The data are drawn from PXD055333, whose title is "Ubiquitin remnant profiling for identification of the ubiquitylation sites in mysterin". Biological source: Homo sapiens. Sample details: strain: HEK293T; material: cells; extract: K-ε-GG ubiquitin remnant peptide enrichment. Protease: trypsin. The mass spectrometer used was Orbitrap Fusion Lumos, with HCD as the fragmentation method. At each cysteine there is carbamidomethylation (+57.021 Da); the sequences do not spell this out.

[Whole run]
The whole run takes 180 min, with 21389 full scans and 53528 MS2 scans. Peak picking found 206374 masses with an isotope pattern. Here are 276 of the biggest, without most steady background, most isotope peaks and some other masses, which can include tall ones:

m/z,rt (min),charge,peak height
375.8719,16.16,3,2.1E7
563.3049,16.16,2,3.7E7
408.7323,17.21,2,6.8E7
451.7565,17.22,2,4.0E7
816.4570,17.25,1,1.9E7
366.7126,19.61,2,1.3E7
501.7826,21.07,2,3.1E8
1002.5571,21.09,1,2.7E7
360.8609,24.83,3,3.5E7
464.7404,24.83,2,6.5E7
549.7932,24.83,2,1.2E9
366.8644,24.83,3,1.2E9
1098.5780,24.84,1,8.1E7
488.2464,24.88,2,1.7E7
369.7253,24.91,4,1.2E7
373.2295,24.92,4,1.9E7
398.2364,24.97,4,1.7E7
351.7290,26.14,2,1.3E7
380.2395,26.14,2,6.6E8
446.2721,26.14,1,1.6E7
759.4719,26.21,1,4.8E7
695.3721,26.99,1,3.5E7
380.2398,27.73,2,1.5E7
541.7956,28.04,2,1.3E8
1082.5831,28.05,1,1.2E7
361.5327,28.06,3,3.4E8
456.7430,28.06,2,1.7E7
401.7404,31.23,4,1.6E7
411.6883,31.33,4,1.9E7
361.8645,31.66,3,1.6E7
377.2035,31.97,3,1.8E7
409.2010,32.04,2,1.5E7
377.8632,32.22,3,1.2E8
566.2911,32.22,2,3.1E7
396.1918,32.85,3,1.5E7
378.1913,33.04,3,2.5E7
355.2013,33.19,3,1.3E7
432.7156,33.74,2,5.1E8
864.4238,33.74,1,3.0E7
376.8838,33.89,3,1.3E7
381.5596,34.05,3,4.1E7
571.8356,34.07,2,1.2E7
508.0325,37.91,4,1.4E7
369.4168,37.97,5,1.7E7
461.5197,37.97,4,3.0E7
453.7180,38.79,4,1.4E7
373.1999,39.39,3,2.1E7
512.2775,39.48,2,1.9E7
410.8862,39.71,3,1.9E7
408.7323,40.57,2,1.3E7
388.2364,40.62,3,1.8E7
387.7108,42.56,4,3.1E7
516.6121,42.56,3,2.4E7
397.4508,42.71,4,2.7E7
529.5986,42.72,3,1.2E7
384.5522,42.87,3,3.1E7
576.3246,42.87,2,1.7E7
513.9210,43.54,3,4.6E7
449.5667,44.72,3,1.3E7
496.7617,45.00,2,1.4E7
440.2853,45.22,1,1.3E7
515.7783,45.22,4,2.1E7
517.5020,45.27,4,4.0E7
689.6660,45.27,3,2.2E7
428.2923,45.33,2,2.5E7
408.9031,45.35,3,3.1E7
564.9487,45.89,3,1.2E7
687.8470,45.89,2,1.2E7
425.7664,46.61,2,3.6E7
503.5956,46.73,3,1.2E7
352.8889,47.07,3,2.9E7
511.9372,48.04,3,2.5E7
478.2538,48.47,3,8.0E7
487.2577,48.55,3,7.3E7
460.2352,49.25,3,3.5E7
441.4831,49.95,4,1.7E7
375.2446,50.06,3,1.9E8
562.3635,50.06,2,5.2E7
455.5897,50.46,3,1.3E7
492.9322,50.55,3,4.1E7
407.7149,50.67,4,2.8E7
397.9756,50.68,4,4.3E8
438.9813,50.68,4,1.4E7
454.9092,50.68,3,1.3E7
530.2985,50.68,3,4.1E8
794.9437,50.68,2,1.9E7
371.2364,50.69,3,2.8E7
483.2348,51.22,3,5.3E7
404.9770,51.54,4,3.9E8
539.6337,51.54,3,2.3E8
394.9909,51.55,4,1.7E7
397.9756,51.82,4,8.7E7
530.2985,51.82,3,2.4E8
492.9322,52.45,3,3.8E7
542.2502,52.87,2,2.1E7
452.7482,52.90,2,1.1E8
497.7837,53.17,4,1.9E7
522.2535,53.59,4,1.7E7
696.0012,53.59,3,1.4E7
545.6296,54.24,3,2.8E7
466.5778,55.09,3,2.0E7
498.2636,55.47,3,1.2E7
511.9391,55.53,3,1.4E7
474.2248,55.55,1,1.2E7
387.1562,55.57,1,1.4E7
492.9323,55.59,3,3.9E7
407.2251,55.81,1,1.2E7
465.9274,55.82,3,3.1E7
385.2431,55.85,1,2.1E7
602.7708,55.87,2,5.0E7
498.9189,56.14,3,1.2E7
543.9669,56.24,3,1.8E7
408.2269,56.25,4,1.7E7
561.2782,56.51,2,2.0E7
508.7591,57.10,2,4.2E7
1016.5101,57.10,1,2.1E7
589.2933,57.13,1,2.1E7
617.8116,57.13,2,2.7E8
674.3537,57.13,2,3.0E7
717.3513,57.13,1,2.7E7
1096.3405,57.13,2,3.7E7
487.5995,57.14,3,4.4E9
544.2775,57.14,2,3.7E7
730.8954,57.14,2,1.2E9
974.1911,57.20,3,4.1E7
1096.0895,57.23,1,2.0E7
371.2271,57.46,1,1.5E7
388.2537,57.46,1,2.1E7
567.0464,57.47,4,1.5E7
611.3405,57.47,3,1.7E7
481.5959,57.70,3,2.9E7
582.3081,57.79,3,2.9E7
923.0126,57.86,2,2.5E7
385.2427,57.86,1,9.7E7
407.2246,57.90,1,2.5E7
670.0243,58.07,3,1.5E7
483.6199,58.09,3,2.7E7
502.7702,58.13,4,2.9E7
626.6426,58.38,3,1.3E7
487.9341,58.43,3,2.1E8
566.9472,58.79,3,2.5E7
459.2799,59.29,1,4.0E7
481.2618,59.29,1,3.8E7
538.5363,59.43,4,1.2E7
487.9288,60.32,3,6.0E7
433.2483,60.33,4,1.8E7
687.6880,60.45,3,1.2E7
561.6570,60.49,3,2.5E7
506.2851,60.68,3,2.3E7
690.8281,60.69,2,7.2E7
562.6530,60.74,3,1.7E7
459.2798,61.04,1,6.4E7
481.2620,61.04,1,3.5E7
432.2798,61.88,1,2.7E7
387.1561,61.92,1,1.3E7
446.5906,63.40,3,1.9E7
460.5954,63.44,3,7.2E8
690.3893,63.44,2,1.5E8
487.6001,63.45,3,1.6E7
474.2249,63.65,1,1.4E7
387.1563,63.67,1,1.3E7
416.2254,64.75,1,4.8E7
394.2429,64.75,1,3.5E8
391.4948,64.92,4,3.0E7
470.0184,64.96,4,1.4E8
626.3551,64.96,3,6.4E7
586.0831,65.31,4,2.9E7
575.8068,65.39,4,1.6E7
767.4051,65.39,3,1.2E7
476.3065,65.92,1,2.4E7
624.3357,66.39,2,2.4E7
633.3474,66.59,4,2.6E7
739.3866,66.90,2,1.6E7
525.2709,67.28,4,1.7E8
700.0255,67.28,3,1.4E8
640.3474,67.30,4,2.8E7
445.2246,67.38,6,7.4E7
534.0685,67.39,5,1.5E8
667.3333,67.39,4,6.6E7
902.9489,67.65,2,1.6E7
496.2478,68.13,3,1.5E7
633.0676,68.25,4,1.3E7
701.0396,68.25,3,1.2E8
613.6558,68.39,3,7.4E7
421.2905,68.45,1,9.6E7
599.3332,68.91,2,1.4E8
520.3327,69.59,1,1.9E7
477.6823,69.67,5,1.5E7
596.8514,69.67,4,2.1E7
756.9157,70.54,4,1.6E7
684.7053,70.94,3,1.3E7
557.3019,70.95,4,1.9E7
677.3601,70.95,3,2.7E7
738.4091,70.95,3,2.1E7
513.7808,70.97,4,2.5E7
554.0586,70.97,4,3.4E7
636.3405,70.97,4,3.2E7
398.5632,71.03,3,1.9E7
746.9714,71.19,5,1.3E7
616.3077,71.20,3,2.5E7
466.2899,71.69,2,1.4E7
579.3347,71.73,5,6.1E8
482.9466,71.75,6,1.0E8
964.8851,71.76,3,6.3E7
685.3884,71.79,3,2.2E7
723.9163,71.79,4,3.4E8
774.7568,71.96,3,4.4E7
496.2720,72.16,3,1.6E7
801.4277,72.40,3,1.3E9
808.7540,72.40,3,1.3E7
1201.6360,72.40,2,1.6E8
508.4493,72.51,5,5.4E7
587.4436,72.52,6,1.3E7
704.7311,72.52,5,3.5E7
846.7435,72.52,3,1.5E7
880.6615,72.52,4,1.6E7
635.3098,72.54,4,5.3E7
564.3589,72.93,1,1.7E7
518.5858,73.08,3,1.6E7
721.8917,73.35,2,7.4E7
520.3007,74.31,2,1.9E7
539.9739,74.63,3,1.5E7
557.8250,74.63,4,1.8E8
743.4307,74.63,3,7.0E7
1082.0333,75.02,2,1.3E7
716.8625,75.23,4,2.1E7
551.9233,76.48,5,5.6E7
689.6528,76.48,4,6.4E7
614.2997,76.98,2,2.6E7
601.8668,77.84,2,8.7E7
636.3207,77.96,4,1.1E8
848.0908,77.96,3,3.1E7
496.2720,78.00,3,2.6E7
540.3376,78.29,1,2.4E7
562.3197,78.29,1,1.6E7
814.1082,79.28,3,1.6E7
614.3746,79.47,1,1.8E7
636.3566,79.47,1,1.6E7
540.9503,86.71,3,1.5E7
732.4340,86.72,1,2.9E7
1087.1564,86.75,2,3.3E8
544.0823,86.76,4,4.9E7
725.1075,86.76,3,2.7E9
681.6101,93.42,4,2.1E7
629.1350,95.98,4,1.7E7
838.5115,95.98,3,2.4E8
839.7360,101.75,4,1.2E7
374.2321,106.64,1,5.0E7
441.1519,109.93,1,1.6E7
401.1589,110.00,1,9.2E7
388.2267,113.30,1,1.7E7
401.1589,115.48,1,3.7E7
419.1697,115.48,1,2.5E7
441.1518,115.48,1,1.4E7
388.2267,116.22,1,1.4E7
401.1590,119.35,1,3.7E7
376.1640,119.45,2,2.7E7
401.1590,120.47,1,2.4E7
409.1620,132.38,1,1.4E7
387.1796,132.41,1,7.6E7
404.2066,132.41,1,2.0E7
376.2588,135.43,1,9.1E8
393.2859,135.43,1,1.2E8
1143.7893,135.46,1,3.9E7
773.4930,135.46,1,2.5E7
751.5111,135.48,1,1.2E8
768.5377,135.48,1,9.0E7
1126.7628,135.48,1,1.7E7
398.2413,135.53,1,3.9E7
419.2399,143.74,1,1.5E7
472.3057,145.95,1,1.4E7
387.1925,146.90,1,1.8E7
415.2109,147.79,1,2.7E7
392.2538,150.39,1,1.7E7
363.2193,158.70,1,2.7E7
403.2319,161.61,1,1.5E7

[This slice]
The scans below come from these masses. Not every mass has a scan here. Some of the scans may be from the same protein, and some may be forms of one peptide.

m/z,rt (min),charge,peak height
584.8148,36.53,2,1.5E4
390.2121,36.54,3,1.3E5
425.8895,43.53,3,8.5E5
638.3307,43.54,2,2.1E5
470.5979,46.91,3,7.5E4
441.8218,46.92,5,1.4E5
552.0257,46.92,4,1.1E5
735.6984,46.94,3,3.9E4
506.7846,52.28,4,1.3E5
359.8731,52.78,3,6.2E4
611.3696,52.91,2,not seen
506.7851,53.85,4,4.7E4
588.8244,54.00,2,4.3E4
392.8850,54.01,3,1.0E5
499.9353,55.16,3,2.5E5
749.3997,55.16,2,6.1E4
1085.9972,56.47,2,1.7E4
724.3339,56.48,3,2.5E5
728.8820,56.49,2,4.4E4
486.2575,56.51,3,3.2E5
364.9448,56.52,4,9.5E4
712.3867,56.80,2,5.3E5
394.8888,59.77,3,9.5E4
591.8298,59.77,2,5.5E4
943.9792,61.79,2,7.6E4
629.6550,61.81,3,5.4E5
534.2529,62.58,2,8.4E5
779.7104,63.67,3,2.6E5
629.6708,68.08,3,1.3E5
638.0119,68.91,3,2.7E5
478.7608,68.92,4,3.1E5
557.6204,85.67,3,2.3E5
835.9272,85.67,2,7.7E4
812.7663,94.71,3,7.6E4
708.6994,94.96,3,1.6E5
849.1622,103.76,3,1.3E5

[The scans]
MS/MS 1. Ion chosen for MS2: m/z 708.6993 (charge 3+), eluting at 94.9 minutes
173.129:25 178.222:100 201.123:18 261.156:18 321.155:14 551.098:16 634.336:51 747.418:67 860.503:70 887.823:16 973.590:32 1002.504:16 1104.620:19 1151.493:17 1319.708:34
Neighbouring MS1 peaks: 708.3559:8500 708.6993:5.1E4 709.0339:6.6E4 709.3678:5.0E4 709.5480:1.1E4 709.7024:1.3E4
Fragment annotation: 261.156 y2, 634.336 y4, 747.418 y5, 860.503 y6, 973.590 y7, 1104.620 y8, 1319.708 y10, 201.123 b2, 1151.493 b10, 173.129 a2
Match: LSDFNDITNMLLLK(gg)MNK
Confidence in the match: confident

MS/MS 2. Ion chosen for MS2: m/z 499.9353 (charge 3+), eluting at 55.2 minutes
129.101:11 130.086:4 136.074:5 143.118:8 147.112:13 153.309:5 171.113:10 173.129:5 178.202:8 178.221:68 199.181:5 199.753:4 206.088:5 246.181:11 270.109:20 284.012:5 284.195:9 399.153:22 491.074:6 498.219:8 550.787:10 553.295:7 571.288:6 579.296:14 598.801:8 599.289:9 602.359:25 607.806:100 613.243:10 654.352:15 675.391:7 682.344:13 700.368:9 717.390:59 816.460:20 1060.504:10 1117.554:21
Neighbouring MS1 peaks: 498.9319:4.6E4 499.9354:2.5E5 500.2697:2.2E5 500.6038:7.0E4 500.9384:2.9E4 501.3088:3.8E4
Fragment annotation: 147.112 y1, 246.181 y2, 602.359 y4, 717.390 y5, 816.460 y6, 1117.554 y9, 607.806 y10 2+, 171.113 b2, 284.195 b3, 553.295 b6, 682.344 b7, 129.101 y1-H2O, 130.086 y1-NH3, 700.368 y5-NH3, 598.801 y10-H2O 2+, 599.289 y10-NH3 2+, 143.118 a2, 270.109 int(PGD), 399.153 int(PGDE), 498.219 int(PGDEV), 571.288 int(VDNK(gg)), 613.243 int(PGDEVD)
Match: LGLPGDEVDNK(gg)VK
Confidence in the match: confident

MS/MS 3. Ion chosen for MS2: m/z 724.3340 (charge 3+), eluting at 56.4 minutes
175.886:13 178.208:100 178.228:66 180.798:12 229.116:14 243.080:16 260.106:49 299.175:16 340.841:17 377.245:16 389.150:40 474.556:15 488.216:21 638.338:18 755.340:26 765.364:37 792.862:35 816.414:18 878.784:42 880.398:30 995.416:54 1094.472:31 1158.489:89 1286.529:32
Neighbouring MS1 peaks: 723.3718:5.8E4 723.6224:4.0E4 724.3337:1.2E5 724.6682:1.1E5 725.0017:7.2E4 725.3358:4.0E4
Fragment annotation: 765.364 y6, 880.398 y7, 995.416 y8, 1158.489 y9, 1286.529 y10, 792.862 y13 2+, 260.106 b2, 389.150 b3, 488.216 b4, 243.080 b2-NH3, 755.340 b7-NH3
Match: MQEVVANLQYDDGSGM(ox)K(gg)R
Confidence in the match: confident

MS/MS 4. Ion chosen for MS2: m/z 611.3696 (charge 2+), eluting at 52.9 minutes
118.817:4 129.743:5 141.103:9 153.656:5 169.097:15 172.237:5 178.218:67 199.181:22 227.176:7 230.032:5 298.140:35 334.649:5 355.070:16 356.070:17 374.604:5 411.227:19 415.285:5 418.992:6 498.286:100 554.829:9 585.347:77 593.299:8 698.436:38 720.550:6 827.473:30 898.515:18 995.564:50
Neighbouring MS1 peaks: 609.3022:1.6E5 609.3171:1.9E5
Fragment annotation: 585.347 y4, 698.436 y5, 827.473 y6, 898.515 y7, 995.564 y8, 498.286 y8 2+, 554.829 y9 2+, 227.176 b2, 199.181 a2, 141.103 int(PA-CO), 169.097 int(PA), 298.140 int(PAE), 411.227 int(LPAE)
Match: LLPAELPAK(gg)R
Confidence in the match: confident

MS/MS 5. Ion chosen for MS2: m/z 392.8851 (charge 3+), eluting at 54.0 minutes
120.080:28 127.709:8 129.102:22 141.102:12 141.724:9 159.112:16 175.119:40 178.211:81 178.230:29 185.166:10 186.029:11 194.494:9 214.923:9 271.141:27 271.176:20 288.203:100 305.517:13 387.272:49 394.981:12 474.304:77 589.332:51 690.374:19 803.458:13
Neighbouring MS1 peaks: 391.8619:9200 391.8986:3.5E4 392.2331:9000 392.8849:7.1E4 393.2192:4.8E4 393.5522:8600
Fragment annotation: 175.119 y1, 288.203 y2, 387.272 y3, 474.304 y4, 589.332 y5, 690.374 y6, 803.458 y7, 271.176 y2-NH3
Match: MK(gg)LTDSVLR
Confidence in the match: confident

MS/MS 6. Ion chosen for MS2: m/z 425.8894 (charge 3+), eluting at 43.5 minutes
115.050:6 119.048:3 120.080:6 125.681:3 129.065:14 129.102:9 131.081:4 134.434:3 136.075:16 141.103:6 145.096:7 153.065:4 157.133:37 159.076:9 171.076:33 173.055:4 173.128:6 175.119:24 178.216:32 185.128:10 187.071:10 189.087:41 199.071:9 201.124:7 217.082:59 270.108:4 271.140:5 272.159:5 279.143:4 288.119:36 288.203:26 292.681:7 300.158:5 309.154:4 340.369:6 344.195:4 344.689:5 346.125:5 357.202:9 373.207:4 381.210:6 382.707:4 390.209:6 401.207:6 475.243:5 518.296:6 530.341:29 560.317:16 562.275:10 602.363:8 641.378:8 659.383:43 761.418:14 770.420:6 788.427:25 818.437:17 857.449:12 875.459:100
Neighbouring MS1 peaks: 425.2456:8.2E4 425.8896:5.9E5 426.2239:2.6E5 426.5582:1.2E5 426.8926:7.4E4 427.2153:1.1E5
Fragment annotation: 175.119 y1, 288.203 y2, 530.341 y3, 659.383 y4, 788.427 y5, 875.459 y6, 217.082 b2, 288.119 b3, 401.207 b4, 641.378 y4-H2O, 770.420 y5-H2O, 857.449 y6-H2O, 199.071 b2-H2O, 270.108 b3-H2O, 189.087 a2, 373.207 a4, 157.133 int(AI-CO), 159.076 int(DA-CO), 173.128 int(IS-CO), 185.128 int(AI), 187.071 int(DA), 201.124 int(IS), 272.159 int(AIS), 300.158 int(DAI), 346.125 int(SEE)
Match: TDAISEEK(gg)LR
Confidence in the match: confident

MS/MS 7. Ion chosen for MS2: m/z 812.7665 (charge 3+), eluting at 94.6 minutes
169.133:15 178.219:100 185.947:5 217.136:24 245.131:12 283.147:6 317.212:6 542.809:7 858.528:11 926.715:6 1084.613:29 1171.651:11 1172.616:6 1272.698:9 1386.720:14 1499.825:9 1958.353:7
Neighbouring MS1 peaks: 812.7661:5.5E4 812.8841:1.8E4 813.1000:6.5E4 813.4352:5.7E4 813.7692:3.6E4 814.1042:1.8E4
Fragment annotation: 858.528 y6, 1084.613 y8, 542.809 y8 2+, 1171.651 y9, 1272.698 y10, 1386.720 y11, 1499.825 y12, 245.131 b2, 217.136 a2
Match: IMEFTTTLLNTSPEGWK(gg)LLK
Confidence in the match: probable

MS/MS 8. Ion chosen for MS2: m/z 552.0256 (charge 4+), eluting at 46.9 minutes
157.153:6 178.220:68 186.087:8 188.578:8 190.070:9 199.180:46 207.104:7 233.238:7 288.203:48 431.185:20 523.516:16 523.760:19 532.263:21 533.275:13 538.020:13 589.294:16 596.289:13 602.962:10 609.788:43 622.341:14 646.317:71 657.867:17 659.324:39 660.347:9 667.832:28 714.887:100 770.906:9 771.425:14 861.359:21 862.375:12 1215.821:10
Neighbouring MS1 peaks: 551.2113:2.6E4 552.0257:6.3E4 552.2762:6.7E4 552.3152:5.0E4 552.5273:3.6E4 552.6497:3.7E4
Fragment annotation: 288.203 y2, 589.294 y5, 646.317 y6, 861.359 b7, 431.185 b7 2+, 609.788 b10 2+, 659.324 b11 2+
Match: GHDEREHPFLVK(gg)GGEDLR
Confidence in the match: probable

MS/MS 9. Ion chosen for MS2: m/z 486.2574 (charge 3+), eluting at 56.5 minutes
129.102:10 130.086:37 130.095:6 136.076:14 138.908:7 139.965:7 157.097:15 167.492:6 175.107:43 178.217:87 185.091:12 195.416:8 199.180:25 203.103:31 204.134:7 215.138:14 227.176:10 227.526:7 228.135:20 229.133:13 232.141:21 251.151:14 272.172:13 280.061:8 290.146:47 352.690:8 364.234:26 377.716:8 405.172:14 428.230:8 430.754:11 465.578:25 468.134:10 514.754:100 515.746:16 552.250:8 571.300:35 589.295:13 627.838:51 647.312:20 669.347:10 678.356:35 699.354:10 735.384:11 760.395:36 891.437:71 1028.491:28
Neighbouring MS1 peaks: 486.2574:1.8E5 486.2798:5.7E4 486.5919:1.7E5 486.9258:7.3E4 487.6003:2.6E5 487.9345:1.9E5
Fragment annotation: 290.146 y2, 405.172 y3, 647.312 y4, 760.395 y5, 891.437 y6, 1028.491 y7, 514.754 y7 2+, 571.300 y8 2+, 627.838 y9 2+, 678.356 y10 2+, 203.103 b2, 669.347 y10-H2O 2+, 185.091 b2-H2O, 175.107 a2, 199.180 int(LL-CO), 215.138 int(TL), 227.176 int(LL), 251.151 int(LH), 364.234 int(LLH)
Match: TTLLHMLK(gg)DDR
Confidence in the match: confident

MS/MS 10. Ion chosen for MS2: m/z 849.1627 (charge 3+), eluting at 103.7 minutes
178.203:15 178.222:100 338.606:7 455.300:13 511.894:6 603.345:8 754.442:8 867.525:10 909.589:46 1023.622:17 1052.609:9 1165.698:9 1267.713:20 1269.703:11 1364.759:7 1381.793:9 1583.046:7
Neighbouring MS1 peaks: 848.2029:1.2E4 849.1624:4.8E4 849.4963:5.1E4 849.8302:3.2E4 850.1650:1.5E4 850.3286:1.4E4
Fragment annotation: 909.589 y8, 455.300 y8 2+, 1023.622 y9, 1267.713 y11, 754.442 b6, 867.525 b7, 1052.609 b9, 1165.698 b10
Match: LAK(gg)DVLIQGLIDENPGLQLIIR
Confidence in the match: probable

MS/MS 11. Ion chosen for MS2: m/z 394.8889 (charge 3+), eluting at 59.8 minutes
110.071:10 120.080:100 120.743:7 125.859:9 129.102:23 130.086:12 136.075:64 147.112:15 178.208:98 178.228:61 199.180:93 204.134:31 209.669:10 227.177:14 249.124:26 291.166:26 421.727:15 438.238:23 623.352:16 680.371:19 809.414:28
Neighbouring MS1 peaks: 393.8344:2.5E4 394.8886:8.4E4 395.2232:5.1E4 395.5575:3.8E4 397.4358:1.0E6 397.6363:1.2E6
Fragment annotation: 147.112 y1, 204.134 y2, 291.166 y3, 438.238 y4, 680.371 y5, 809.414 y6, 227.177 b2, 129.102 y1-H2O, 130.086 y1-NH3, 199.180 a2, 120.080 Imm-F
Match: LIFEK(gg)FSGK
Confidence in the match: confident

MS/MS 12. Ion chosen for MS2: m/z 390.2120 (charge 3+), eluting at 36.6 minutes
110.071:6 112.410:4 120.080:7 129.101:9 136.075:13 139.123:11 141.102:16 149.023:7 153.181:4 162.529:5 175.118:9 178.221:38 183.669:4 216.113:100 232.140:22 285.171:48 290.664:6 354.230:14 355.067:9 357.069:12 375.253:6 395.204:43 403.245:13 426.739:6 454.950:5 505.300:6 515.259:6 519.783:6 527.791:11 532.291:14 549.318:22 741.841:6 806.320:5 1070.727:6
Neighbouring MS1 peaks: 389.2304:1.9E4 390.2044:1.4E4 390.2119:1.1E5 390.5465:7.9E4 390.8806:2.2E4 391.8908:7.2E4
Fragment annotation: 175.118 y1, 232.140 y2, 395.204 y3, 403.245 b3, 532.291 b4, 120.080 b2-NH3 2+, 515.259 b4-NH3, 375.253 a3, 136.075 Imm-Y
Match: RVFEK(gg)YGR
Confidence in the match: confident

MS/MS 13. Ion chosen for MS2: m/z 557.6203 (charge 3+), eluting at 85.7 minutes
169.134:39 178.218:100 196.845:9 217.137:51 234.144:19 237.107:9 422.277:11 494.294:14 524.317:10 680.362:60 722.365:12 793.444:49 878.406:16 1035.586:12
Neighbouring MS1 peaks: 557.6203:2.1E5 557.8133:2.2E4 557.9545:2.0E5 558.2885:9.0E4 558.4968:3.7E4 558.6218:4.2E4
Fragment annotation: 234.144 y2, 494.294 y4, 680.362 y6, 793.444 y7, 1035.586 y8, 878.406 b6, 217.137 a2
Match: LMDEFK(gg)IGELFSK
Confidence in the match: probable

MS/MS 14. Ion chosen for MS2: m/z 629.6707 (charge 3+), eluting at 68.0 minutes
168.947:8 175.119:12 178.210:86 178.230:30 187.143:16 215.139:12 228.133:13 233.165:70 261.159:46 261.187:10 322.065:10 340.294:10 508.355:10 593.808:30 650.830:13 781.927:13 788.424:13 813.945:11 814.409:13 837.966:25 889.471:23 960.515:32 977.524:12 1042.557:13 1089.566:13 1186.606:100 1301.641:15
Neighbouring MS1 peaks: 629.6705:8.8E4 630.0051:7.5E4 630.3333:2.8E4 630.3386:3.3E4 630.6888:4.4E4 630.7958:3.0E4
Fragment annotation: 175.119 y1, 788.424 y5, 889.471 y6, 960.515 y7, 1089.566 y8, 1186.606 y9, 593.808 y9 2+, 650.830 y10 2+, 261.159 b2, 233.165 a2, 228.133 int(LN)
Match: IFVGGLNPEATEEK(gg)IR
Confidence in the match: confident

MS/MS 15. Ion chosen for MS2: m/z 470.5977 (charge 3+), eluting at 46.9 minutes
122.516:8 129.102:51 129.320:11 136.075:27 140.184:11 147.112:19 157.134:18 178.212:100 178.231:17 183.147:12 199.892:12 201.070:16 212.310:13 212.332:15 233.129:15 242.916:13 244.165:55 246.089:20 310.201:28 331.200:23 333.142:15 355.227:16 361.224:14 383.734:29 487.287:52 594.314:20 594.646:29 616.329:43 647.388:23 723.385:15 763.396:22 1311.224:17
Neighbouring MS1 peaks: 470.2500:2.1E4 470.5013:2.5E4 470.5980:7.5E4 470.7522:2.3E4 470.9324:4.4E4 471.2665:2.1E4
Fragment annotation: 147.112 y1, 244.165 y2, 331.200 y3, 487.287 y5, 616.329 y6, 763.396 y7, 647.388 b4, 129.102 y1-H2O, 136.075 Imm-Y
Match: KIK(gg)YFEGVSPK
Confidence in the match: possible
Runners-up: K(gg)IKYFEGVSPK [possible]

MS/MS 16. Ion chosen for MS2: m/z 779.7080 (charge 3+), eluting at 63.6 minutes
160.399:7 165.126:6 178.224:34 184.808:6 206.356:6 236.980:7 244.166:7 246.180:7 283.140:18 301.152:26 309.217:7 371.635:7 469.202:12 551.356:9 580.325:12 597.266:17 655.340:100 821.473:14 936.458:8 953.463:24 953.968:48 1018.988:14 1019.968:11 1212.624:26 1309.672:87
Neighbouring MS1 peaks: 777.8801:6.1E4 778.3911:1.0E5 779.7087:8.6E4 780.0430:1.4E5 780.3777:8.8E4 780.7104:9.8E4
Fragment annotation: 580.325 y3, 821.473 y5, 1212.624 y8, 1309.672 y9, 655.340 y9 2+, 953.463 y16 2+, 1018.988 y17 2+, 301.152 b3, 283.140 b3-H2O, 469.202 int(PEGGQ), 953.968 y16 2+ isotope
Match: ATQMPEGGQGAPPMYQLYK(gg)R
Confidence in the match: probable

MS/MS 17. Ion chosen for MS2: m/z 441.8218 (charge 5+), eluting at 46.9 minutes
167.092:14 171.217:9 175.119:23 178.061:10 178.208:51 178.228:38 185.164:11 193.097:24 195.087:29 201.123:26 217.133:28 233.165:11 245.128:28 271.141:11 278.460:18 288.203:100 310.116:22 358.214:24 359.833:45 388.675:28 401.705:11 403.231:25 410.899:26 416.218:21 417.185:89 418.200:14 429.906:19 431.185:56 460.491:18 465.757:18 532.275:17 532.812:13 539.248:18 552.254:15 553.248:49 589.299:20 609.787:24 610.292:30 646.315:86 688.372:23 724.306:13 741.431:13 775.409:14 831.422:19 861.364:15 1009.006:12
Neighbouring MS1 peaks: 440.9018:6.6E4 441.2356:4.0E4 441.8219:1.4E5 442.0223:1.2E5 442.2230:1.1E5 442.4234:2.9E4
The same neutral mass as scan 8, in a different charge state and at about the same time. Recurring here: scan 8's b7, b7 2+, b10 2+, y2, y5 and y6.
Fragment annotation: 175.119 y1, 288.203 y2, 403.231 y3, 532.275 y4, 589.299 y5, 646.315 y6, 195.087 b2, 310.116 b3, 724.306 b6, 861.364 b7, 431.185 b7 2+, 553.248 b9 2+, 609.787 b10 2+, 167.092 a2, 217.133 int(PF-CO), 245.128 int(PF), 358.214 int(PFL), 552.254 int(EREH), 610.292 b10 2+ isotope
Match: GHDEREHPFLVK(gg)GGEDLR
Confidence in the match: confident

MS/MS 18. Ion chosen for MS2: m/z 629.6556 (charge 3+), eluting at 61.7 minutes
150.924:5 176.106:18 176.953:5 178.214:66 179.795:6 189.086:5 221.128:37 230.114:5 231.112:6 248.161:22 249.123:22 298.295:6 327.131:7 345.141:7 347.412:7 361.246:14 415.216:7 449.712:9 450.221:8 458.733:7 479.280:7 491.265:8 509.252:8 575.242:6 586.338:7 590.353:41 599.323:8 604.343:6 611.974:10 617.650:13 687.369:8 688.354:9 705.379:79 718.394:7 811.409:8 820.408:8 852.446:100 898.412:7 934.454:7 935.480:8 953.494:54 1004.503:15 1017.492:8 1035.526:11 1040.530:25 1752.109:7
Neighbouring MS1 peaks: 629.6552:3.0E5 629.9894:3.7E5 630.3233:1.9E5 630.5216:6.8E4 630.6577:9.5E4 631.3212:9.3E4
Fragment annotation: 248.161 y2, 361.246 y3, 590.353 y5, 705.379 y6, 852.446 y7, 953.494 y8, 1040.530 y9, 249.123 b2, 491.265 b3, 604.343 b4, 718.394 b5, 934.454 b7, 1035.526 b8, 820.408 b13 2+, 687.369 y6-H2O, 688.354 y6-NH3, 935.480 y8-H2O, 231.112 b2-H2O, 586.338 b4-H2O, 415.216 b6-H2O 2+, 458.733 b7-H2O 2+, 1017.492 b8-H2O, 509.252 b8-H2O 2+, 811.409 b13-H2O 2+, 221.128 a2, 189.086 int(ST), 230.114 int(TQ), 327.131 int(DTQ-H2O), 345.141 int(DTQ)
Match: FTK(gg)LNESTFDTQITK
Confidence in the match: confident

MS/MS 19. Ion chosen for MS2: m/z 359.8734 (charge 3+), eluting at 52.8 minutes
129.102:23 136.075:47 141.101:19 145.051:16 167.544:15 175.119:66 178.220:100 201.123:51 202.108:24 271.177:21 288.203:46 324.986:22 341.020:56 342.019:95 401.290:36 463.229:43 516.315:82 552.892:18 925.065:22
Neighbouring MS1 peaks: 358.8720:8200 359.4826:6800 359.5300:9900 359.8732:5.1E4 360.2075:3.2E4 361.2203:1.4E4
Fragment annotation: 175.119 y1, 288.203 y2, 401.290 y3, 516.315 y4, 463.229 b3, 271.177 y2-NH3, 136.075 Imm-Y
Match: K(gg)YGVDLIR
Confidence in the match: probable

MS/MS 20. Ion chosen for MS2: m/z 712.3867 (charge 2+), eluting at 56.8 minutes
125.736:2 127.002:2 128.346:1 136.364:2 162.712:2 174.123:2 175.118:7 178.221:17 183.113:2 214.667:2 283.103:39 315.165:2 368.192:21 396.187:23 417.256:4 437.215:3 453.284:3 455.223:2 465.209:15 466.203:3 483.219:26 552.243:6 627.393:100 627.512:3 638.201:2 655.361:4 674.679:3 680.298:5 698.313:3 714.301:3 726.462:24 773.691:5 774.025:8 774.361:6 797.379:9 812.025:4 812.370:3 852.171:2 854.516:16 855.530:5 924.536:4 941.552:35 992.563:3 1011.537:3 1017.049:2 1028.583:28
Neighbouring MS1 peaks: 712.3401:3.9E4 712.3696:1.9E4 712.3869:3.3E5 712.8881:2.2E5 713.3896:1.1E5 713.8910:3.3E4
Fragment annotation: 175.118 y1, 417.256 y2, 627.393 y4, 726.462 y5, 854.516 y6, 941.552 y7, 1028.583 y8, 283.103 b3, 396.187 b4, 483.219 b5, 698.313 b7, 797.379 b8, 465.209 b5-H2O, 552.243 b6-H2O, 680.298 b7-H2O, 368.192 a4, 455.223 a5, 315.165 int(NLS), 453.284 int(PLK(gg))
Match: (pyro)-QGNLSSQVPLK(gg)R
Confidence in the match: confident

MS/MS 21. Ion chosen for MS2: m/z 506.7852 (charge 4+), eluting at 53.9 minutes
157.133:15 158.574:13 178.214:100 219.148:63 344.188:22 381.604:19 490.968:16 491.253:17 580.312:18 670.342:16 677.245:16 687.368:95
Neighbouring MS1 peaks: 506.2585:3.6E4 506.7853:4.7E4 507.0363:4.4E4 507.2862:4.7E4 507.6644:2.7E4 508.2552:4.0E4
Fragment annotation: 491.253 y4, 687.368 y6, 344.188 y6 2+, 670.342 y6-NH3, 219.148 a2
Match: FVQLKPGEK(gg)PVPVDQTK
Confidence in the match: unlikely
Runners-up: FVQLK(gg)PGEKPVPVDQTK [unlikely]

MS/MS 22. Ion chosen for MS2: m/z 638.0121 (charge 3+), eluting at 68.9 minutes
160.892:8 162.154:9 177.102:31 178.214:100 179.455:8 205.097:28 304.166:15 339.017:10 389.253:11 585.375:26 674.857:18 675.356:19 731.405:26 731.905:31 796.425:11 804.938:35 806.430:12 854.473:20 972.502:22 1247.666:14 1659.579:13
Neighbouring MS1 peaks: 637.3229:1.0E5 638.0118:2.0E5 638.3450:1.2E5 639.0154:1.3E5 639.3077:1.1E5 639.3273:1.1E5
Fragment annotation: 389.253 y2, 585.375 y4, 972.502 y7, 1247.666 y9, 674.857 y10 2+, 731.405 y11 2+, 804.938 y12 2+, 854.473 y13 2+, 205.097 b2, 304.166 b3, 796.425 y12-NH3 2+, 177.102 a2, 675.356 y10 2+ isotope, 731.905 y11 2+ isotope
Match: GFVFITFKEEEPVK(gg)K
Confidence in the match: probable
Runners-up: GFVFITFKEEEPVKK(gg) [unlikely]

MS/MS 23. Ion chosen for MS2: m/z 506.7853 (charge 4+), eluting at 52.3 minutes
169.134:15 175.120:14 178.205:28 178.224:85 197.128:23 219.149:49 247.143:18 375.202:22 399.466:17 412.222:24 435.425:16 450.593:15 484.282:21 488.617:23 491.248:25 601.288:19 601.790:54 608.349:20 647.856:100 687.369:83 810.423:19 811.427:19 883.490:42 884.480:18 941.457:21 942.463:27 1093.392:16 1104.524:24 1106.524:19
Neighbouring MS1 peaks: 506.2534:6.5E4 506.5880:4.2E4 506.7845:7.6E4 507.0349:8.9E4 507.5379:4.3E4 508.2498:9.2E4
Fragment annotation: 491.248 y4, 687.369 y6, 883.490 y8, 647.856 y12 2+, 247.143 b2, 375.202 b3, 219.149 a2, 412.222 int(PGEK)
Match: FVQLK(gg)PGEKPVPVDQTK
Confidence in the match: probable

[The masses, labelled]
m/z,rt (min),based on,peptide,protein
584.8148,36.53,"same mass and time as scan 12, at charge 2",RVFEK(gg)YGR,SRSF2 (or a close relative)
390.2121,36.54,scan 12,RVFEK(gg)YGR,SRSF2 (or a close relative)
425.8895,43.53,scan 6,TDAISEEK(gg)LR,SAR1A
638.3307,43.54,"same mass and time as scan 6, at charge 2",TDAISEEK(gg)LR,SAR1A
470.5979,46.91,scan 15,KIK(gg)YFEGVSPK (site uncertain),PRKDC
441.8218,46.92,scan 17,GHDEREHPFLVK(gg)GGEDLR,PRKDC
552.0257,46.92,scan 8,GHDEREHPFLVK(gg)GGEDLR,PRKDC
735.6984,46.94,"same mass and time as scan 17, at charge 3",GHDEREHPFLVK(gg)GGEDLR,PRKDC
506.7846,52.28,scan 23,FVQLK(gg)PGEKPVPVDQTK,MED6
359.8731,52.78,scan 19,K(gg)YGVDLIR,WDR82
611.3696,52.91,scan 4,LLPAELPAK(gg)R,PRKDC
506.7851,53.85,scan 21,FVQLKPGEK(gg)PVPVDQTK (only a guess),"MED6, if the peptide is right"
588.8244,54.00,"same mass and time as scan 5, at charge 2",MK(gg)LTDSVLR,WDR82
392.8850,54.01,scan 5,MK(gg)LTDSVLR,WDR82
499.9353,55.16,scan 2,LGLPGDEVDNK(gg)VK,PRKDC
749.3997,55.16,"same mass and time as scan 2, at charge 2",LGLPGDEVDNK(gg)VK,PRKDC
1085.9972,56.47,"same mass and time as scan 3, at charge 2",MQEVVANLQYDDGSGM(ox)K(gg)R,DDB1
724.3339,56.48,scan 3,MQEVVANLQYDDGSGM(ox)K(gg)R,DDB1
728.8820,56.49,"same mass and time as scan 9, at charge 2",TTLLHMLK(gg)DDR,SAR1A (or a close relative)
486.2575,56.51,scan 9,TTLLHMLK(gg)DDR,SAR1A (or a close relative)
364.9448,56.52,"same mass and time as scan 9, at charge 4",TTLLHMLK(gg)DDR,SAR1A (or a close relative)
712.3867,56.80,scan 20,(pyro)-QGNLSSQVPLK(gg)R,PRKDC
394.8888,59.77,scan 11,LIFEK(gg)FSGK,PRKDC
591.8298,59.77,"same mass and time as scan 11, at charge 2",LIFEK(gg)FSGK,PRKDC
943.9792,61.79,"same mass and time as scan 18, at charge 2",FTK(gg)LNESTFDTQITK,PRKDC
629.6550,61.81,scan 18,FTK(gg)LNESTFDTQITK,PRKDC
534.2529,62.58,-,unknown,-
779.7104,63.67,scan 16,ATQMPEGGQGAPPMYQLYK(gg)R,PRKDC
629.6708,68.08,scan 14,IFVGGLNPEATEEK(gg)IR,a variant or close relative of HNRNPAB
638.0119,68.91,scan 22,GFVFITFKEEEPVK(gg)K (site uncertain),HNRNPAB
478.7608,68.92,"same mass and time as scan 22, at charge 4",GFVFITFKEEEPVK(gg)K (site uncertain),HNRNPAB
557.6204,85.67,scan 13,LMDEFK(gg)IGELFSK,PRKDC
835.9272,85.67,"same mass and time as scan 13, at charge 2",LMDEFK(gg)IGELFSK,PRKDC
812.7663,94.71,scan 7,IMEFTTTLLNTSPEGWK(gg)LLK,PRKDC
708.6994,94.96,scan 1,LSDFNDITNMLLLK(gg)MNK,PRKDC
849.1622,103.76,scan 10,LAK(gg)DVLIQGLIDENPGLQLIIR,PRKDC

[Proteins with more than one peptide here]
- Scans 1, 2, 4, 7, 8, 10, 11, 13, 15, 16, 17, 18 and 20: 12 peptides of DNA-dependent protein kinase catalytic subunit (PRKDC, P78527). These scans cover residues 143-155, 679-689, 945-964, 1341-1360, 1855-1869, 2255-2263, 2501-2522, 2705-2717, 2900-2909, 3148-3159, 3656-3672 and 3742-3759 of its 4128 residues.
- Scans 5 and 19: 2 peptides of WD repeat-containing protein 82 (WDR82, Q6UXN9). These scans cover residues 1-9 and 63-70 of its 313 residues.
- Scans 6 and 9: 2 peptides of Small COPII coat GTPase SAR1A (SAR1A, Q9NR31). These scans cover residues 39-49 and 139-148 of its 198 residues. 1 of the peptides could also come from a close relative.
- Scans 14 and 22: 2 peptides of Heterogeneous nuclear ribonucleoprotein A/B (HNRNPAB, Q99729) or of its close relatives.